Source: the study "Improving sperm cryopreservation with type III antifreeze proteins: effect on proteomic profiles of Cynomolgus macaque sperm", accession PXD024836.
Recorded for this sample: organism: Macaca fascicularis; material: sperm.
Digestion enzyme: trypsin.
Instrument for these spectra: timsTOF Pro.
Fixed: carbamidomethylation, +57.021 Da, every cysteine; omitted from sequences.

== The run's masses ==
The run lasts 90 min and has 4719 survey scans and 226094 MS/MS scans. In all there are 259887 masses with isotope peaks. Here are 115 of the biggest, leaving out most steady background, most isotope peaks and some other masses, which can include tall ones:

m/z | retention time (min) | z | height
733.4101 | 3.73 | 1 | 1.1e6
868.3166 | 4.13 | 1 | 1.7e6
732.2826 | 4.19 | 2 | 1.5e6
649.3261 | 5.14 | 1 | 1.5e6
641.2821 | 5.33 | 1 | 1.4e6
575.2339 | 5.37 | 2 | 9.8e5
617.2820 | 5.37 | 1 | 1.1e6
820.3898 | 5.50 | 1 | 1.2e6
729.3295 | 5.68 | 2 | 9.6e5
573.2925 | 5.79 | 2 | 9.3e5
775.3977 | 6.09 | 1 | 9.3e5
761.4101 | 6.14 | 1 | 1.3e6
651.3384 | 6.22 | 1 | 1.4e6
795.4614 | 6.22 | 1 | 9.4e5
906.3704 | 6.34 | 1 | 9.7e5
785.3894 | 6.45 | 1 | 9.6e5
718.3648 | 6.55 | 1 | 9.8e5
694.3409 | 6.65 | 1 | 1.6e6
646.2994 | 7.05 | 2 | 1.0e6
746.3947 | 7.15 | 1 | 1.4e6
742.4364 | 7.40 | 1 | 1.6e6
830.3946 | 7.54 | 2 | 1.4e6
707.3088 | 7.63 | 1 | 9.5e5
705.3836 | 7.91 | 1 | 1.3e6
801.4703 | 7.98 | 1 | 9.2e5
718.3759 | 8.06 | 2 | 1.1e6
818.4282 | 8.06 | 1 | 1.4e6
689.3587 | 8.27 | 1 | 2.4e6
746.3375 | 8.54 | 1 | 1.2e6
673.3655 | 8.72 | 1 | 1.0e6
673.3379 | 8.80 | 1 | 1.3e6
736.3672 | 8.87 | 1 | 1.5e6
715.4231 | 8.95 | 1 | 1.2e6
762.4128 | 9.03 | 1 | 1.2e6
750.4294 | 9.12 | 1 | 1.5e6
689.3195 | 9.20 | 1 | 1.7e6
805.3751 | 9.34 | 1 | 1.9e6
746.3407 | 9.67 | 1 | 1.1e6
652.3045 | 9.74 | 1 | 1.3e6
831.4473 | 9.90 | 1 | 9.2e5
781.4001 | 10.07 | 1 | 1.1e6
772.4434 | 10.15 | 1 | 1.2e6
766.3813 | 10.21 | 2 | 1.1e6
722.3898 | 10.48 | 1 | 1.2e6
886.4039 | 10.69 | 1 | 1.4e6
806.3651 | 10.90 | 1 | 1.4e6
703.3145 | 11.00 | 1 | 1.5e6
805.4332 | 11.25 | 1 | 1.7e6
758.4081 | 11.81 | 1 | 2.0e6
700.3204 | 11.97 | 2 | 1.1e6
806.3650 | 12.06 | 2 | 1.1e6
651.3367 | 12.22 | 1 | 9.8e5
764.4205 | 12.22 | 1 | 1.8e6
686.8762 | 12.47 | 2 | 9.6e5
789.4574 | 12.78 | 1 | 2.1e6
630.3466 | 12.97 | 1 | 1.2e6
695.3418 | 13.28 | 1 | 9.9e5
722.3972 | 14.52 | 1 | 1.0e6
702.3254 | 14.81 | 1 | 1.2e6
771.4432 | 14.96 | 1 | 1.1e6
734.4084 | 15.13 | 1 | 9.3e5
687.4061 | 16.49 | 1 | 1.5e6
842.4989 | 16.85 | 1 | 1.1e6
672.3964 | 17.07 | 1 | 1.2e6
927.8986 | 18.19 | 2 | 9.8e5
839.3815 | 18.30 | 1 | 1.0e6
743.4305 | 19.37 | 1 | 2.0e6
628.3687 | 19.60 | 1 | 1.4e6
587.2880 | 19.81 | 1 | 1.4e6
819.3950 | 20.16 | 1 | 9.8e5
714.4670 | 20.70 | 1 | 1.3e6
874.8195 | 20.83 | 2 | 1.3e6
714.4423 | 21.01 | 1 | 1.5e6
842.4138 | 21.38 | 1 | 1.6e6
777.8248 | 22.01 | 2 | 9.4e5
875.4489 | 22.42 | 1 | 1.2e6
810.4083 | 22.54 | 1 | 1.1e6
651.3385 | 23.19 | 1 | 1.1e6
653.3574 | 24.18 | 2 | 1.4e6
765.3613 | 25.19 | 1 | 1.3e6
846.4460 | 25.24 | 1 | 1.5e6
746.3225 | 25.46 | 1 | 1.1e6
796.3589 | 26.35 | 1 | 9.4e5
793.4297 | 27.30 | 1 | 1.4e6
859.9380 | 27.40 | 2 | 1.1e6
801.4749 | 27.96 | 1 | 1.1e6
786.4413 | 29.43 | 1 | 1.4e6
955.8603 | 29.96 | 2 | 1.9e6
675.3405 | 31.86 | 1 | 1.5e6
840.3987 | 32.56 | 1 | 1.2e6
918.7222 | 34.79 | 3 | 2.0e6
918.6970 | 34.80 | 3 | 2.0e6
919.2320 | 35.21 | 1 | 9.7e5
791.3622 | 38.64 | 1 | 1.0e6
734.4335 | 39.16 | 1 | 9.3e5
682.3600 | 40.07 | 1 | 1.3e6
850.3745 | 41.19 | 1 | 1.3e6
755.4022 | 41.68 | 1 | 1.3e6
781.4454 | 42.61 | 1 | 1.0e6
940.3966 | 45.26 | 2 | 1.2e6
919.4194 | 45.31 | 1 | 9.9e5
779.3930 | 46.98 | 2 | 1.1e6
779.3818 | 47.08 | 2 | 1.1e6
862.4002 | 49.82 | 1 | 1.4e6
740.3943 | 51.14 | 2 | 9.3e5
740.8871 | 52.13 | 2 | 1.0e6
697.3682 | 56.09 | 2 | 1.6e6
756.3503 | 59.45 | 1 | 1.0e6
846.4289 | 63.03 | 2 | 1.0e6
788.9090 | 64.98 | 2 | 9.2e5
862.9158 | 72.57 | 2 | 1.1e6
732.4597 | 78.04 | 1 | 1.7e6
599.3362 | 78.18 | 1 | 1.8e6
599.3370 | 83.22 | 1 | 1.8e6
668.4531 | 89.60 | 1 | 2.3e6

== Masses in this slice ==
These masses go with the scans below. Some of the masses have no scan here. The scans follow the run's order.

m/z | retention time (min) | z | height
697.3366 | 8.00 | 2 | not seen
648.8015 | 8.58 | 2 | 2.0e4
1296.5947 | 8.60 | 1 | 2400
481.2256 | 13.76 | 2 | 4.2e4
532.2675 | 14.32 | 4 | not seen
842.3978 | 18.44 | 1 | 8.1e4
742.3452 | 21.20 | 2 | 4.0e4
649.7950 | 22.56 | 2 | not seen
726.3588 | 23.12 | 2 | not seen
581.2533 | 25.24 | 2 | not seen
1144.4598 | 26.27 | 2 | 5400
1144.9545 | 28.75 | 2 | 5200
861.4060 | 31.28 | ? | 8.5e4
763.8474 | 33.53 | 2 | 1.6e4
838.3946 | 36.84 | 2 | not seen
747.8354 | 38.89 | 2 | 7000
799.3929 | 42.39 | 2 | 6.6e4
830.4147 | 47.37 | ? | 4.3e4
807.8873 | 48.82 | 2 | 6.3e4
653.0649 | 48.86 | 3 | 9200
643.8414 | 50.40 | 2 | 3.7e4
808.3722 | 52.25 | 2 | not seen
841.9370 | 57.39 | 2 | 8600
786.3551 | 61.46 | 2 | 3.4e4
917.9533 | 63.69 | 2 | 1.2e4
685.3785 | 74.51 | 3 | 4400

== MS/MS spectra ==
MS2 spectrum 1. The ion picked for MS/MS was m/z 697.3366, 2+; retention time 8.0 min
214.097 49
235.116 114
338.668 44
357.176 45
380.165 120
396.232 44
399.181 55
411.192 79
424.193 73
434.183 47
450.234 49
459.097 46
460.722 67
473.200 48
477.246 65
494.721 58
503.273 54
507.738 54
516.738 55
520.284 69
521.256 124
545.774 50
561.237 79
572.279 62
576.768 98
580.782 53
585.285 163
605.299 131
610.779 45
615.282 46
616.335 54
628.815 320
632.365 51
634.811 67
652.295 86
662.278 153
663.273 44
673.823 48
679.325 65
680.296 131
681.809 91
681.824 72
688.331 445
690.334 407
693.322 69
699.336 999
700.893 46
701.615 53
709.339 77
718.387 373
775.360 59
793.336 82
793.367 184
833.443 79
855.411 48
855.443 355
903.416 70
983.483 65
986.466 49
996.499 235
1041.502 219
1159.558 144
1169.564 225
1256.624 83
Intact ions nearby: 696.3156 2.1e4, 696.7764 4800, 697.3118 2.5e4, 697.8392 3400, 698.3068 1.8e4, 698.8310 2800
What it could be:
- HPYYNSISKER (0.99)
Interpreted peaks: y5 632.365, y7 +NS 833.443, y8 +Y 996.499, y9 +Y 1159.558, y10 +P 1256.624, y10++ 628.815, b2 +HP 235.116, b4 +YY 561.237, b9++ 545.774, b3-H2O 380.165, b8-NH3++ 473.200, precursor-H2O++ 688.331

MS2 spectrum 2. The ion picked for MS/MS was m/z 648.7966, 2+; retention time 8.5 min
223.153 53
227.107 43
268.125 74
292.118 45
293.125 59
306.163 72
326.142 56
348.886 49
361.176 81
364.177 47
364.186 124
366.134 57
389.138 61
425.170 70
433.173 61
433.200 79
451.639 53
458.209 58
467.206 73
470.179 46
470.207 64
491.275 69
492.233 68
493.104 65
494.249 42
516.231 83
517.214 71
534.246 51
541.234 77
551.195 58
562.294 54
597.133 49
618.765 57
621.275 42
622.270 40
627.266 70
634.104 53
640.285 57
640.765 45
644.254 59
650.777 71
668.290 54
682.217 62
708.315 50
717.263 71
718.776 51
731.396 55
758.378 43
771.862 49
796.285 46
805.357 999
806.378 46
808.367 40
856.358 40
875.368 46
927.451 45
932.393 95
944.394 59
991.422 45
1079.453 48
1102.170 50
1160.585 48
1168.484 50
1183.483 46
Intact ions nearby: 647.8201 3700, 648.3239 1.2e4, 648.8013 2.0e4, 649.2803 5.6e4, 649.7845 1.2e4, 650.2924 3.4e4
What it could be:
- ISYQPSSTEER (0.99)
Interpreted peaks: y3 +EER 433.200, y4 +T 534.246, y5 +S 621.275, y6 +S 708.315, y7 +P 805.357, y8++ +Q 467.206, b3 +ISY 364.186, b4 +Q 492.233, y4-H2O 516.231, y4-NH3 517.214, y8-H2O++ 458.209, y9-NH3 1079.453, precursor-NH3++ 640.285

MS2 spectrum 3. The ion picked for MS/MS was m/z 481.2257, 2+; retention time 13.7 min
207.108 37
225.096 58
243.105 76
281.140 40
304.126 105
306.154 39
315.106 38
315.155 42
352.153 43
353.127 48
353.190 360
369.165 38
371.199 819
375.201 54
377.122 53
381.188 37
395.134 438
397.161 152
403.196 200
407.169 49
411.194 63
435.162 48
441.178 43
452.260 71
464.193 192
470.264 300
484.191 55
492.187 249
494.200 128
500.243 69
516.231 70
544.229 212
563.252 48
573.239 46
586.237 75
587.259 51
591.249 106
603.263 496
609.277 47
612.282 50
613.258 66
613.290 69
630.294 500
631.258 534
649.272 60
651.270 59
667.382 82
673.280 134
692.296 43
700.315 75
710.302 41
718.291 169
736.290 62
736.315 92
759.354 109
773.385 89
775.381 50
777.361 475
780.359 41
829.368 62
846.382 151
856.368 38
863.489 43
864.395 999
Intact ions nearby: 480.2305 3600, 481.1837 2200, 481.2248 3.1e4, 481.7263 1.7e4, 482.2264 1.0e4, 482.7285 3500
What it could be:
- PSFCVHSK (0.99)
Interpreted peaks: y3 +HSK 371.199, y4 +V 470.264, y5 +C 630.294, y6 +F 777.361, y7 +S 864.395, b4 492.187, b5 +V 591.249, y3-H2O 353.190, y4-H2O 452.260, y5-H2O 612.282, y5-NH3 613.258, y6-H2O 759.354, y7-H2O 846.382, b5-H2O 573.239, b6-H2O 710.302, a4 464.193, int HS 225.096, int SFC-H2O 377.122, int SFC 395.134, int CVH 397.161, int FCV 407.169, int CVHS 484.191, int SFCV 494.200, int FCVH 544.229

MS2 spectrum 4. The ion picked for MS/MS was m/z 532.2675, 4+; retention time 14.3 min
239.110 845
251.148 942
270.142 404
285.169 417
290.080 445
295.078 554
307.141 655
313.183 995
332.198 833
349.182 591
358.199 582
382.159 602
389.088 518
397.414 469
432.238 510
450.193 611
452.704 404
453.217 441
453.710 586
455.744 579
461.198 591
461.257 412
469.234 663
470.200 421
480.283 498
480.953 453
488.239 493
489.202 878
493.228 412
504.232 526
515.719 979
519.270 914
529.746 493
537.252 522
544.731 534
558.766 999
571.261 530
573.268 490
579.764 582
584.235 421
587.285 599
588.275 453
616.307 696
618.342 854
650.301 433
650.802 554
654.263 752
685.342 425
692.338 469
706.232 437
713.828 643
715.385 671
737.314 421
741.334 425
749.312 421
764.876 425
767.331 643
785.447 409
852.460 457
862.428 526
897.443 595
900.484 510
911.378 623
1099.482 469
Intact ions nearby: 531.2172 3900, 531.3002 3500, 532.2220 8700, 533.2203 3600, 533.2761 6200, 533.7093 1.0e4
What it could be:
- LHTHYDHVSALHPVSTPSK (0.90)
Interpreted peaks: y4 432.238, y5 +S 519.270, y6 +V 618.342, y7 +P 715.385, y7++ 358.199, y8 +H 852.460, b2 +LH 251.148, b6 767.331, b7++ +H 452.704, y3-H2O 313.183, b8-H2O++ 493.228

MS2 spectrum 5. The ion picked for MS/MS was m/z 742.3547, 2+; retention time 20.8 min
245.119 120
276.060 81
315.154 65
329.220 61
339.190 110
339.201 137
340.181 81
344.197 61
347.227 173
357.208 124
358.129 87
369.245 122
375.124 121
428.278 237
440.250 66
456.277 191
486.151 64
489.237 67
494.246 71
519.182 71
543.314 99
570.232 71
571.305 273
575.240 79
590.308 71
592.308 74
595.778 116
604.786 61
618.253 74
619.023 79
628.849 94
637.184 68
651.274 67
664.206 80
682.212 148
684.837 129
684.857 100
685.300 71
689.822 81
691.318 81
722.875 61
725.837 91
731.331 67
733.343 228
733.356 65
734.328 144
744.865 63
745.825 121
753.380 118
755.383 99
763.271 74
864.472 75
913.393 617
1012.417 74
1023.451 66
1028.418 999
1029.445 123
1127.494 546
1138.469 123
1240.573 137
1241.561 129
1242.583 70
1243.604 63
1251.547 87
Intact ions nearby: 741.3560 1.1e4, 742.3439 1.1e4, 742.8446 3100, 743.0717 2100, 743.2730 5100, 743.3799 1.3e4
What it could be:
- DKLVDCYQDISK (0.99)
Interpreted peaks: y3 +ISK 347.227, y5 +QD 590.308, y6 +Y 753.380, y7 +C 913.393, y8 +D 1028.418, y9 +V 1127.494, y10 +L 1240.573, y11++ +K 684.837, b3 +DKL 357.208, b4 +V 456.277, b5 +D 571.305, b6 +C 731.331, b3-H2O 339.201, b3-NH3 340.181, a3 329.220, precursor-H2O++ 733.356, int DC 276.060

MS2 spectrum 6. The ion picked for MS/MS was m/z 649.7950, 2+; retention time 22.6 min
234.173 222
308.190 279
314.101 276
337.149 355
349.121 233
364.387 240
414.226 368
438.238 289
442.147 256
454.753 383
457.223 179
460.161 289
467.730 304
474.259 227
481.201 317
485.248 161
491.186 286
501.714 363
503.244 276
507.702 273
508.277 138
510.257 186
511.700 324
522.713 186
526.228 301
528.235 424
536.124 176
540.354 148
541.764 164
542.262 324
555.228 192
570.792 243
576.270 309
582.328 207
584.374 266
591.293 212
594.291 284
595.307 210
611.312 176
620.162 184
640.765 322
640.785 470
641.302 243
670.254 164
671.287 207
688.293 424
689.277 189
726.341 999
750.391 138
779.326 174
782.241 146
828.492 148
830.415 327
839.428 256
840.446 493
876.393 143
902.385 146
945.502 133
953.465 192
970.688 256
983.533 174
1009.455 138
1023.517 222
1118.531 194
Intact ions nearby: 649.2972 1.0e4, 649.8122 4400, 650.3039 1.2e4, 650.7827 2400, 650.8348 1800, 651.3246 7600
What it could be:
- ESDQIDHLADR (0.98)
Interpreted peaks: y4 474.259, y5 +H 611.312, y6 +D 726.341, y7 +I 839.428, y9++ +DQ 541.764, b4 460.161, b9 1009.455, y5-NH3 594.291, y10-H2O++ 576.270, b3-H2O 314.101, b4-H2O 442.147, b5-H2O 555.228, b6-H2O 670.254, precursor-H2O++ 640.785

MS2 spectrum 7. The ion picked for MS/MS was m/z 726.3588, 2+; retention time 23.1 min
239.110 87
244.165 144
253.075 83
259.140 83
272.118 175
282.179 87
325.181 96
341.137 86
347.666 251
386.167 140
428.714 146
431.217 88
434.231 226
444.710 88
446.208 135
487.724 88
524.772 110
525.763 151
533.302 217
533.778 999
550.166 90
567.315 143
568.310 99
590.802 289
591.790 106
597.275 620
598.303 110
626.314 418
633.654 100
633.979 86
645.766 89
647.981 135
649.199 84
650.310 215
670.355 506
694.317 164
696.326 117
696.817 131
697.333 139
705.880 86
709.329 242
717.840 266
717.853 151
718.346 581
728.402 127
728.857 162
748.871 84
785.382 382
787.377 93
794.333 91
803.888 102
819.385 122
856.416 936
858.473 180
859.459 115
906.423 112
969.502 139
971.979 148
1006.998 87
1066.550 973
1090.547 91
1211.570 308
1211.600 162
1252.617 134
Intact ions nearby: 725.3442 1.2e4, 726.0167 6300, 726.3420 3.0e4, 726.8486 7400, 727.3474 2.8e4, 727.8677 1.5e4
What it could be:
- AEANPLADHVSATR (0.99)
Interpreted peaks: y4 434.231, y5 +V 533.302, y6 +H 670.355, y7 +D 785.382, y8 +A 856.416, y8++ 428.714, y9 +L 969.502, y10 +P 1066.550, y10++ 533.778, y11++ +N 590.802, y12++ +A 626.314, b3 +AEA 272.118, b4 +N 386.167, y2-NH3 259.140, y10-H2O++ 524.772, b7-NH3 650.310, precursor-NH3++ 717.853, int PLA 282.179, int NPL 325.181

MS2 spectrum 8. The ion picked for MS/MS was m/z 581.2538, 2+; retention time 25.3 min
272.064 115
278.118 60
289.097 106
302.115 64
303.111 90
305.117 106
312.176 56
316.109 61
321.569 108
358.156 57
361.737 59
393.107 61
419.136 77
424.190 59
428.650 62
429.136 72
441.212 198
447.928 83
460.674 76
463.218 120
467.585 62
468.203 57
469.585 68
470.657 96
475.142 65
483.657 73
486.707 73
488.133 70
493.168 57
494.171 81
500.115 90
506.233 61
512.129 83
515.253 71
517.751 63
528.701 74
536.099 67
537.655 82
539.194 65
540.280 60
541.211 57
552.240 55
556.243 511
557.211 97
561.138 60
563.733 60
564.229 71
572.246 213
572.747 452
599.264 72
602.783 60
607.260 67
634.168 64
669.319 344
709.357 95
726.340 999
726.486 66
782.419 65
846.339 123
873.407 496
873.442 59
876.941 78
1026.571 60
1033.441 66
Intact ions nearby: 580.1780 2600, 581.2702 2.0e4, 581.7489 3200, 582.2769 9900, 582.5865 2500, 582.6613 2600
What it could be:
- QCFGLDEHR (0.99)
Interpreted peaks: y2 +HR 312.176, y3 +E 441.212, y4 +D 556.243, y5 +L 669.319, y6 +G 726.340, y7 +F 873.407, y8 +C 1033.441, b2 +QC 289.097, y3-NH3 424.190, b2-NH3 272.064, b3-NH3 419.136, precursor-H2O++ 572.246, precursor-NH3++ 572.747, int LDE 358.156

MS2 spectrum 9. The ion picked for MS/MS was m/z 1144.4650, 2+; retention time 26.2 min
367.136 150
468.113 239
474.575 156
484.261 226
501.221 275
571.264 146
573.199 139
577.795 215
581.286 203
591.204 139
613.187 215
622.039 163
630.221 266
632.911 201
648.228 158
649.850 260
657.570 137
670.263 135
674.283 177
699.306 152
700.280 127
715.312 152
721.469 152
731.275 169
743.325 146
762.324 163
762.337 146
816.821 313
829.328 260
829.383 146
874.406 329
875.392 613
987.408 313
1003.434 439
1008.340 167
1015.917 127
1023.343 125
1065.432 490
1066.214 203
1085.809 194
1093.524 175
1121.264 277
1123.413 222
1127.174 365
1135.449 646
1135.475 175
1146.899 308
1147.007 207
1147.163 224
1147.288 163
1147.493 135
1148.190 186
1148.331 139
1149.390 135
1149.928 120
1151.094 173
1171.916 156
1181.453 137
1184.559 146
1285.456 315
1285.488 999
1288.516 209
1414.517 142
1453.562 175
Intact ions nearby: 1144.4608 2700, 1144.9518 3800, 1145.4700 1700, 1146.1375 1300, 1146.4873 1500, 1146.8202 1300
What it could be:
- SATCGNGILEPTEQCDCGYR (0.55)
Interpreted peaks: y5 670.263, y10 1285.488, y11 +E 1414.517, y18++ 1065.432, b7 648.228, b9 +IL 874.406, b10 +E 1003.434, b6-H2O 573.199, b7-H2O 630.221, b8-H2O 743.325, precursor-H2O++ 1135.475

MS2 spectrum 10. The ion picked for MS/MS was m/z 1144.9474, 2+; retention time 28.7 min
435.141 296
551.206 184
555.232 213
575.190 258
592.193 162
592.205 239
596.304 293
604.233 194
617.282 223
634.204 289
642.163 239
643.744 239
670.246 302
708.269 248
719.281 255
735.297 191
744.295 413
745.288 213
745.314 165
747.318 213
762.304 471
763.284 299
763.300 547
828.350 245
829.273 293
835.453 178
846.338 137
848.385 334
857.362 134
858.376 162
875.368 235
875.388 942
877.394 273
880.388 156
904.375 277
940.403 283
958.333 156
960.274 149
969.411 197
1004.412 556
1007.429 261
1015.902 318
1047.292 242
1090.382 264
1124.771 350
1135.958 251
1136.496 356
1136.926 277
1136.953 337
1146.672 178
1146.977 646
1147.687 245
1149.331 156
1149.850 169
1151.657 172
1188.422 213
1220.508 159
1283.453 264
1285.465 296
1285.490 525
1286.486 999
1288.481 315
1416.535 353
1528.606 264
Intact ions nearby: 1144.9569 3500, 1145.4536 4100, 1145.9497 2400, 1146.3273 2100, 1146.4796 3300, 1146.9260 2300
What it could be:
- SATCGN(deam)GILEPTEQCDCGYR (0.85)
Interpreted peaks: y4 555.232, y7 +QCD 958.333, y9 +TE 1188.422, y10 +P 1285.490, b6 592.205, b8 +GI 762.304, b9 +L 875.388, b8-H2O 744.295, b8-NH3 745.288, precursor-H2O++ 1135.958

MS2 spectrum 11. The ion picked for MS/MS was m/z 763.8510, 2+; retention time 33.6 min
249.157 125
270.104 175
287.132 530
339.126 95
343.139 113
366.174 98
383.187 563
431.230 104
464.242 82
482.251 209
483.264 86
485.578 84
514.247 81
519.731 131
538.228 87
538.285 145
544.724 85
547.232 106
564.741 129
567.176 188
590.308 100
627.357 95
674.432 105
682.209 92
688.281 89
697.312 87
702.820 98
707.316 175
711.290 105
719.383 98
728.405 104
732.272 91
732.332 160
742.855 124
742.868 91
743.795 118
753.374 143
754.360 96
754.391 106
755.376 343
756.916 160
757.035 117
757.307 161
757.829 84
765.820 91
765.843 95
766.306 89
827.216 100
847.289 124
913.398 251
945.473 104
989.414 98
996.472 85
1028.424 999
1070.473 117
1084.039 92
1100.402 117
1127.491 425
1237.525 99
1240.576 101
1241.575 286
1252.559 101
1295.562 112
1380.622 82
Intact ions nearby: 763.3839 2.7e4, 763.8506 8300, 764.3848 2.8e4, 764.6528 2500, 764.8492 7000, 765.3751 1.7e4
Against scan 5, the neutral mass is about 42.99 Da heavier. Shared peaks include scan 5's y5, y6, y7, y8, y9 and y10.
What it could be:
- DK(carb)LVDCYQDISK (0.80)
- (carb)-DKLVDCYQDISK (0.05)
Interpreted peaks (top candidate): y5 590.308, y6 +Y 753.374, y7 +C 913.398, y8 +D 1028.424, y9 +V 1127.491, y10 +L 1240.576, b2 +DK(carb) 287.132, b2-NH3 270.104, b3-NH3 383.187, b4-NH3 482.251, b6-NH3 757.307

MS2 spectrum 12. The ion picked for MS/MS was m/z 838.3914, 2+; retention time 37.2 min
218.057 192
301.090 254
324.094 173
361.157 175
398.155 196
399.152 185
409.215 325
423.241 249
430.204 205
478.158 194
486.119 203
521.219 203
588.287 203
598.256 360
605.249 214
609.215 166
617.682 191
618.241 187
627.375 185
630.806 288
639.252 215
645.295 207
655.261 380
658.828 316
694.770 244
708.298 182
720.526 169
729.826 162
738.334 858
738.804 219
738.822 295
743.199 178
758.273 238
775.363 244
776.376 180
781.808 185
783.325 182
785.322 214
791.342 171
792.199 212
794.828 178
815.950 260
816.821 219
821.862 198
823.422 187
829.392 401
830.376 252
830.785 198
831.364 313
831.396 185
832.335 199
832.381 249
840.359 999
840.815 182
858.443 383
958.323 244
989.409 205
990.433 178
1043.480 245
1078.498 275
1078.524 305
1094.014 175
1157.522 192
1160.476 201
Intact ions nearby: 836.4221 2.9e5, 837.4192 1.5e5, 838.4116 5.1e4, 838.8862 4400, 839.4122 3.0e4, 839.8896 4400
What it could be:
- TVCGT(-h2o)PGYCAPEILR (0.40)
Interpreted peaks: y5 627.375, y7 +CA 858.443, y9 +GY 1078.524, y10++ +P 588.287, y13++ +CGT(-h2o) 738.334, b3 +TVC 361.157, b6 +GT(-h2o)P 598.256, y13-NH3++ 729.826, precursor-H2O++ 829.392

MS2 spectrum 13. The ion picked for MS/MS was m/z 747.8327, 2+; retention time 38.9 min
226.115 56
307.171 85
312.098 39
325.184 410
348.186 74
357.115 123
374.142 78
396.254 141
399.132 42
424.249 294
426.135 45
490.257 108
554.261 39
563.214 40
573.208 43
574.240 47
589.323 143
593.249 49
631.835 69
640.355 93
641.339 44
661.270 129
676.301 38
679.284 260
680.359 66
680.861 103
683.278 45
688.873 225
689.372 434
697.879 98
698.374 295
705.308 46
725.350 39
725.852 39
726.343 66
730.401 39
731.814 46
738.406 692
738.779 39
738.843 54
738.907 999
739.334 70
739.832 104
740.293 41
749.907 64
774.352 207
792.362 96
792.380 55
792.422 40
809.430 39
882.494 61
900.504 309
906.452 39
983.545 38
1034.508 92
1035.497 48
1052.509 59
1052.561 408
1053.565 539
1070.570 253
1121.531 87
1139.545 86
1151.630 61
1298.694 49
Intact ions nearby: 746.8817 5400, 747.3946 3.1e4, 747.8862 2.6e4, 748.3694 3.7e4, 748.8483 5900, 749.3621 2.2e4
What it could be: unknown

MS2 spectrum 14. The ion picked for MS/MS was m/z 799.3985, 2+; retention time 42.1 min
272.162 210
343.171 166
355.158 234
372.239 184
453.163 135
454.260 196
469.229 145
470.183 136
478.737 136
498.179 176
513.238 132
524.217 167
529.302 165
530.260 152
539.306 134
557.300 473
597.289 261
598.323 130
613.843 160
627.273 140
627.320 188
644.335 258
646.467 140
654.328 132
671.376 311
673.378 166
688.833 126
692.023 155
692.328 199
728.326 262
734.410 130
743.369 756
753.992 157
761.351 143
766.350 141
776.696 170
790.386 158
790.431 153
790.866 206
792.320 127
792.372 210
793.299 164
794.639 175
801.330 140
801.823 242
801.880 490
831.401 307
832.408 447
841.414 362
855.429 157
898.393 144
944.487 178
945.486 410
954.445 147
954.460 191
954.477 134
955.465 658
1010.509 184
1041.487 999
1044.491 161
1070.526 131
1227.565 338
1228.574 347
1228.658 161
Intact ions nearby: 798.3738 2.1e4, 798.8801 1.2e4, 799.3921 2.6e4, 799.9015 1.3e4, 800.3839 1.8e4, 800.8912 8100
What it could be:
- TIGVWSPNPPICEK (0.90)
Interpreted peaks: y6 743.369, y8 +PN 954.477, y9 +S 1041.487, y10 +W 1227.565, y12++ +GV 692.328, b3 +TIG 272.162, b5 +VW 557.300, b6 +S 644.335, b8 +PN 855.429, y8-NH3++ 469.229, b5-H2O 539.306, precursor-H2O++ 790.386, int GVW 343.171, y10 13C 1228.574

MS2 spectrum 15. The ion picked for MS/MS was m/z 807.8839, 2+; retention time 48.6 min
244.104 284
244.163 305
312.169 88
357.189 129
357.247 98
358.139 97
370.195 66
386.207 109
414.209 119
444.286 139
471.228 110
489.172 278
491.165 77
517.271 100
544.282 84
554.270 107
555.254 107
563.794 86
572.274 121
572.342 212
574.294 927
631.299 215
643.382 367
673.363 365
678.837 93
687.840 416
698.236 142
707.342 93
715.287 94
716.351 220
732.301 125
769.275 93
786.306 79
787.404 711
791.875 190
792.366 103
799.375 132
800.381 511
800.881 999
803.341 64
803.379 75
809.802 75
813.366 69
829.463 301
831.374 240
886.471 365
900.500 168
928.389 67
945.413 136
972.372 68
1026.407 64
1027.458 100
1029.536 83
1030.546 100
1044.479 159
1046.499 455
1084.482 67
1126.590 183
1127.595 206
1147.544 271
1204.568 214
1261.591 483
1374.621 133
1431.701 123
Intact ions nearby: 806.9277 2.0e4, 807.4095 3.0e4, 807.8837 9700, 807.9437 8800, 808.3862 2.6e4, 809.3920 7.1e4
What it could be:
- MQDNPEAWAQGIVR (0.99)
Interpreted peaks: y4 444.286, y5 +Q 572.342, y6 +A 643.382, y7 +W 829.463, y8 +A 900.500, y9 +E 1029.536, y10 +P 1126.590, y10++ 563.794, b4 489.172, b7 +PEA 786.306, b8 +W 972.372, b6-NH3 698.236, b7-NH3 769.275, b9-NH3 1026.407, precursor-NH3++ 799.375, y9 13C 1030.546, y10 13C 1127.595

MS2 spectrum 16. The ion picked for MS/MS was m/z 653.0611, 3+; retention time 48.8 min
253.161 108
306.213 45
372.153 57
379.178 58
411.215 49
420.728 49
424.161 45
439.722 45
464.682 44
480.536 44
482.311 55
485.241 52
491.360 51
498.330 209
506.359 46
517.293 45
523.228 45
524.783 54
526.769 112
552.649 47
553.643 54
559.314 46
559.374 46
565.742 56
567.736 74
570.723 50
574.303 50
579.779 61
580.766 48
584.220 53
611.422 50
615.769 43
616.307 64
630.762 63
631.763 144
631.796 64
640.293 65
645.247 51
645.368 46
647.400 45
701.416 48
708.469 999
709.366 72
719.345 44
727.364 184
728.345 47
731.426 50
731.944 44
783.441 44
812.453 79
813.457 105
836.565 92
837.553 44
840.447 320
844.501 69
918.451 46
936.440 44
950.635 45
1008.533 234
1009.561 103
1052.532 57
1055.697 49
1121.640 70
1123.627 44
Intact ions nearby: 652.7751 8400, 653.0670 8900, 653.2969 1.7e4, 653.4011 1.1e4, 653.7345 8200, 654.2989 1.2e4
What it could be:
- LRPESGSLPALKPLPLLR (0.90)
Interpreted peaks: y4 498.330, y5 +L 611.422, y5++ 306.213, y6 +P 708.469, y7 +K 836.565, y10++ +PAL 559.374, y16++ 844.501, b7 727.364, b8 +L 840.447, b8++ 420.728, b10 +PA 1008.533, b11 +L 1121.640, b2-NH3 253.161, b7-H2O 709.366, a8 812.453, precursor-NH3+++ 647.400

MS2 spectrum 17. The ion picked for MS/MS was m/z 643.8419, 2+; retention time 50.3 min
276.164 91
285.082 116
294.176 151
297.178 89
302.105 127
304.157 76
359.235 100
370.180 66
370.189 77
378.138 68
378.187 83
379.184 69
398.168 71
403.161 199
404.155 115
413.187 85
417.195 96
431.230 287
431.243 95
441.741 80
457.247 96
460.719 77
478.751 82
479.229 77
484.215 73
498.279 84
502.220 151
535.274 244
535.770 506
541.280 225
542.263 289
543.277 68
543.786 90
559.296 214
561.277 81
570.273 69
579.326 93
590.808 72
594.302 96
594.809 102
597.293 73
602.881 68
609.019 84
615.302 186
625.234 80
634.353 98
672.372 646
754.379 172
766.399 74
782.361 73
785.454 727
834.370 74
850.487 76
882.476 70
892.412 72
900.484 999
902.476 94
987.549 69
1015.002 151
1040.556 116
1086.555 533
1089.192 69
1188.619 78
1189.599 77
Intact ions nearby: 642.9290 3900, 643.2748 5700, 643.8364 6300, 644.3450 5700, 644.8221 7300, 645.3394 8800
What it could be:
- VTWDLLQHFK (0.99)
Interpreted peaks: y2 +FK 294.176, y3 +H 431.230, y4 +Q 559.296, y5 +L 672.372, y6 +L 785.454, y7 +D 900.484, y8 +W 1086.555, y8++ 543.786, y9++ +T 594.302, b4 502.220, b5 +L 615.302, y2-H2O 276.164, y4-H2O 541.280, y4-NH3 542.263, y7-H2O 882.476, y7-H2O++ 441.741, y8-NH3++ 535.274, b4-H2O 484.215, b5-H2O 597.293, int QHF 413.187, y9++ 13C 594.809

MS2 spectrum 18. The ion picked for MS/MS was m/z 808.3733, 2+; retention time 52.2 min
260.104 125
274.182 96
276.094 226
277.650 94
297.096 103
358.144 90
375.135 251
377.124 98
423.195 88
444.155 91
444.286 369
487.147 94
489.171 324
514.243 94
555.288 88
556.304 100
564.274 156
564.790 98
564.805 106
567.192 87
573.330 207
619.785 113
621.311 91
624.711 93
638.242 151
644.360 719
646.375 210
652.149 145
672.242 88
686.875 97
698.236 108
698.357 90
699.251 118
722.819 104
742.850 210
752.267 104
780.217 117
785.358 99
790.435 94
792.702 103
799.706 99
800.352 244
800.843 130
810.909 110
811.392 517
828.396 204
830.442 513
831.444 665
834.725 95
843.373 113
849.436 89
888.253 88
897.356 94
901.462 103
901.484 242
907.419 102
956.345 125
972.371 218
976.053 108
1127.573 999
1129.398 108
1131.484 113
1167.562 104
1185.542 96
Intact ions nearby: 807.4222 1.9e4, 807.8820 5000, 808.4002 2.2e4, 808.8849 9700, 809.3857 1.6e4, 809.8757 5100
Compared with scan 15, this peptide measures about 0.98 Da heavier. The peaks in common include scan 15's b4, b8 and y4. Shifted by that mass: that scan's y5 to 573.330, y6 to 644.360, y7 to 830.442, y8 to 901.484, y10 to 1127.573.
What it could be:
- MQDNPEAWAQ(deam)GIVR (0.98)
Interpreted peaks: y2 +VR 274.182, y4 +GI 444.286, y5 +Q(deam) 573.330, y6 +A 644.360, y7 +W 830.442, y8 +A 901.484, y10 +PE 1127.573, y11++ +N 621.311, y13++ +QD 742.850, b2 +MQ 260.104, b3 +D 375.135, b4 +N 489.171, b8 972.371, y5-NH3 556.304, y10-H2O++ 555.288, b6-NH3 698.236

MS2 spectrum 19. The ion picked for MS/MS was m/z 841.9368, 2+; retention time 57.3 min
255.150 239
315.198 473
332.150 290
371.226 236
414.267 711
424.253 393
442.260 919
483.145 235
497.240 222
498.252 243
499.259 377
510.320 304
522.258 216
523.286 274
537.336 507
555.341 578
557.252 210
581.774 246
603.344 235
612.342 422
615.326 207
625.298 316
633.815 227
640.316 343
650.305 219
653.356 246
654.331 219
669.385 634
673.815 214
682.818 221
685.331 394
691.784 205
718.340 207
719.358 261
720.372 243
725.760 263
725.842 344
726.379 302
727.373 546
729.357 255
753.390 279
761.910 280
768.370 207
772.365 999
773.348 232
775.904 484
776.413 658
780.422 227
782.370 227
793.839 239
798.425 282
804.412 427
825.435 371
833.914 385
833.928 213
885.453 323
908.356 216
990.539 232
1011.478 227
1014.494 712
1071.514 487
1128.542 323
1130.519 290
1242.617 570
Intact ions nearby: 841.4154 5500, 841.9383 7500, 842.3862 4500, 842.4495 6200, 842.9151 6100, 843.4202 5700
What it could be:
- LTGAVINEIFQHQVN (0.99)
Interpreted peaks: y4 497.240, y5 +Q 625.298, y6 +F 772.365, y7 +I 885.453, y8 +E 1014.494, y9 +N 1128.542, b5 442.260, b6 +I 555.341, b7 +N 669.385, b8 +E 798.425, b13++ 726.379, b14++ +V 775.904, b5-H2O 424.253, b6-H2O 537.336, b8-H2O 780.422, a5 414.267

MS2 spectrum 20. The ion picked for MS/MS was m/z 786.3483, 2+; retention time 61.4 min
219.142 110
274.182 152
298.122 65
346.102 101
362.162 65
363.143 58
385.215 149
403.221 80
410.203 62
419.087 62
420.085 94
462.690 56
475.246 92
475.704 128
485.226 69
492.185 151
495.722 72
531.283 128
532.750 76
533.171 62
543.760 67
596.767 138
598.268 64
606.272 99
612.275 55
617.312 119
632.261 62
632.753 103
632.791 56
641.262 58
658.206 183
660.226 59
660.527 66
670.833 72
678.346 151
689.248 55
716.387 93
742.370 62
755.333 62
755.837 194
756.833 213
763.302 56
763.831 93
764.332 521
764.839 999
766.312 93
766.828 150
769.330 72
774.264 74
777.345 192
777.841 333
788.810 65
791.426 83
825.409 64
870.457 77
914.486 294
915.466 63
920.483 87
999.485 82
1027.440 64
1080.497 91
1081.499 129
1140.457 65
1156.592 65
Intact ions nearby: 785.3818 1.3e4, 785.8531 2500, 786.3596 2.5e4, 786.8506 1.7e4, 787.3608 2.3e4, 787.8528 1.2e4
What it could be:
- MSAMACEIFNELR (0.90)
Interpreted peaks: y4 531.283, y5 +F 678.346, y6 +I 791.426, y7 +E 920.483, y8 +C 1080.497, b5 492.185, y10-H2O++ 632.791, precursor-H2O++ 777.345, precursor-NH3++ 777.841

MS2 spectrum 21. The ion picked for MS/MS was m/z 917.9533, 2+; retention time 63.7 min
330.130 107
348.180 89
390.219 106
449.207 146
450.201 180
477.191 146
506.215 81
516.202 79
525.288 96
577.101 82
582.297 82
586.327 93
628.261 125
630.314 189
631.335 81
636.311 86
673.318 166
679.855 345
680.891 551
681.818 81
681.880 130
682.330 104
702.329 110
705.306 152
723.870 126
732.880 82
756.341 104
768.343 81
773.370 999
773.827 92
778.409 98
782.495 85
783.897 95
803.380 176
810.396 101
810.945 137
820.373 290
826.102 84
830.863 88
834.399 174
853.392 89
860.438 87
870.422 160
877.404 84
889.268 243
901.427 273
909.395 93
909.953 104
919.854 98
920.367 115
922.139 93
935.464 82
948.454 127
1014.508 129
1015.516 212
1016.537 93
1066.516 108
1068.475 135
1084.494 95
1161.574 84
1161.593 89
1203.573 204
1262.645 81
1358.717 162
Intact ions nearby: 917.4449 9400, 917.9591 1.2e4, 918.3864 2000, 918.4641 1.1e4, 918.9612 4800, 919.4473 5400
What it could be:
- DVDFPVFLQPTNANEK at M+1 (0.90)
Interpreted peaks: y7 773.370, y8 +Q 901.427, y9 +L 1014.508, y10 +F 1161.593, y14++ 810.396, b3 +DVD 330.130, b4 +F 477.191, b6 +PV 673.318, b7 +F 820.373, y7-NH3 756.341, y9 13C 1015.516

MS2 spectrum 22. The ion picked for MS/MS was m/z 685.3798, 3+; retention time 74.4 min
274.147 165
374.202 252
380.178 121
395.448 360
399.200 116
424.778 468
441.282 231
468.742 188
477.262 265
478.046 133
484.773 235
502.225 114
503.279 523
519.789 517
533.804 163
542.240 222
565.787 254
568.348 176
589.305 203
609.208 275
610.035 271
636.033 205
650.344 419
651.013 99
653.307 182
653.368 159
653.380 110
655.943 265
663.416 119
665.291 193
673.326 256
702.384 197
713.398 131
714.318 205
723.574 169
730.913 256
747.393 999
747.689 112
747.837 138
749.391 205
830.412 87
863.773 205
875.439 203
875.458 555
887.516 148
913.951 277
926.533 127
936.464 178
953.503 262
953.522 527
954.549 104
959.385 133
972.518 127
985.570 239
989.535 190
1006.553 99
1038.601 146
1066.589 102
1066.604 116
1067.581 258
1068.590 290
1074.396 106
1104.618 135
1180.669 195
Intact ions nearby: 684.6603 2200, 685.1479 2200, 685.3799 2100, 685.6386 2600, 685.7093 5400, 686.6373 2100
What it could be:
- KGPNVVGPFGLLQPFADAVK (0.90)
Interpreted peaks: y5 503.279, y6 +F 650.344, y7 +P 747.393, y7++ 374.202, y8 +Q 875.458, y12++ 653.368, b10 953.522, b10++ 477.262, b11 +L 1066.604, b11++ 533.804, b10-NH3++ 468.742, a11 1038.601, int PFADA 502.225

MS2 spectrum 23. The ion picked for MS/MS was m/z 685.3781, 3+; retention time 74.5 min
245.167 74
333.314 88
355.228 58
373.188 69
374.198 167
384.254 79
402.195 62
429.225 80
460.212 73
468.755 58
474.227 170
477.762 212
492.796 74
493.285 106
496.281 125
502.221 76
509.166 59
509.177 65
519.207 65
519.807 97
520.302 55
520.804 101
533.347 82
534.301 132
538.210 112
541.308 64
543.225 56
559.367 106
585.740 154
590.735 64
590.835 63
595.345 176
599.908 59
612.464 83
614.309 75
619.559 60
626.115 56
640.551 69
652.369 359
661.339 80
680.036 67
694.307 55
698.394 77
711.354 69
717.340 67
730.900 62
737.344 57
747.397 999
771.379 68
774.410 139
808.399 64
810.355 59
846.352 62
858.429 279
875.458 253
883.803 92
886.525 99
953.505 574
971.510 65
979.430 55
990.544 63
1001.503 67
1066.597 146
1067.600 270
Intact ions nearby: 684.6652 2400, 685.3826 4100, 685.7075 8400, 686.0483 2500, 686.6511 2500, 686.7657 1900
The same precursor as scan 22 and at about the same time. Shared peaks include that scan's b10, b11, y7, y7++ and y8.
What it could be:
- KGPNVVGPFGLLQPFADAVK (0.90)
Interpreted peaks: y7 747.397, y7++ 374.198, y8 +Q 875.458, b5 496.281, b6 +V 595.345, b7 +G 652.369, b10 +PFG 953.505, b11 +L 1066.597, y8-NH3 858.429, y8-H2O++ 429.225, y9-NH3 971.510, b10-NH3++ 468.755, int LLQ 355.228, int PFADA 502.221

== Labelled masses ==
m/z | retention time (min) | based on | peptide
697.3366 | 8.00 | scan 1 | HPYYNSISKER
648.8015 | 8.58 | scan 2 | ISYQPSSTEER
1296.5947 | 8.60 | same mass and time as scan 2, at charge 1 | ISYQPSSTEER
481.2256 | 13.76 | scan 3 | PSFCVHSK
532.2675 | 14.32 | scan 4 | LHTHYDHVSALHPVSTPSK
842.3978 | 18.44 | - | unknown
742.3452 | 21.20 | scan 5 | DKLVDCYQDISK
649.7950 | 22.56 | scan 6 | ESDQIDHLADR
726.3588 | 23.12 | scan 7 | AEANPLADHVSATR
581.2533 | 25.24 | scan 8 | QCFGLDEHR
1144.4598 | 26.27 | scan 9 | SATCGNGILEPTEQCDCGYR (uncertain)
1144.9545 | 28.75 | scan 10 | SATCGN(deam)GILEPTEQCDCGYR
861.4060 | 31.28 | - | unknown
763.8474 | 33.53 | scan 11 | DK(carb)LVDCYQDISK (site uncertain)
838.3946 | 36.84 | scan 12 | TVCGT(-h2o)PGYCAPEILR (only a guess)
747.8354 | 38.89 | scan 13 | unknown
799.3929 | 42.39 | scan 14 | TIGVWSPNPPICEK
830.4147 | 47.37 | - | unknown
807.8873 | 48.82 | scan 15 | MQDNPEAWAQGIVR
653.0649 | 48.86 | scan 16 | LRPESGSLPALKPLPLLR
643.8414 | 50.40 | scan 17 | VTWDLLQHFK
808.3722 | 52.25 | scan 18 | MQDNPEAWAQ(deam)GIVR
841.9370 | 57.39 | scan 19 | LTGAVINEIFQHQVN
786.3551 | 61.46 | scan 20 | MSAMACEIFNELR
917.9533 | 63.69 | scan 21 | DVDFPVFLQPTNANEK at M+1
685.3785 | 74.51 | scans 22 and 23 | KGPNVVGPFGLLQPFADAVK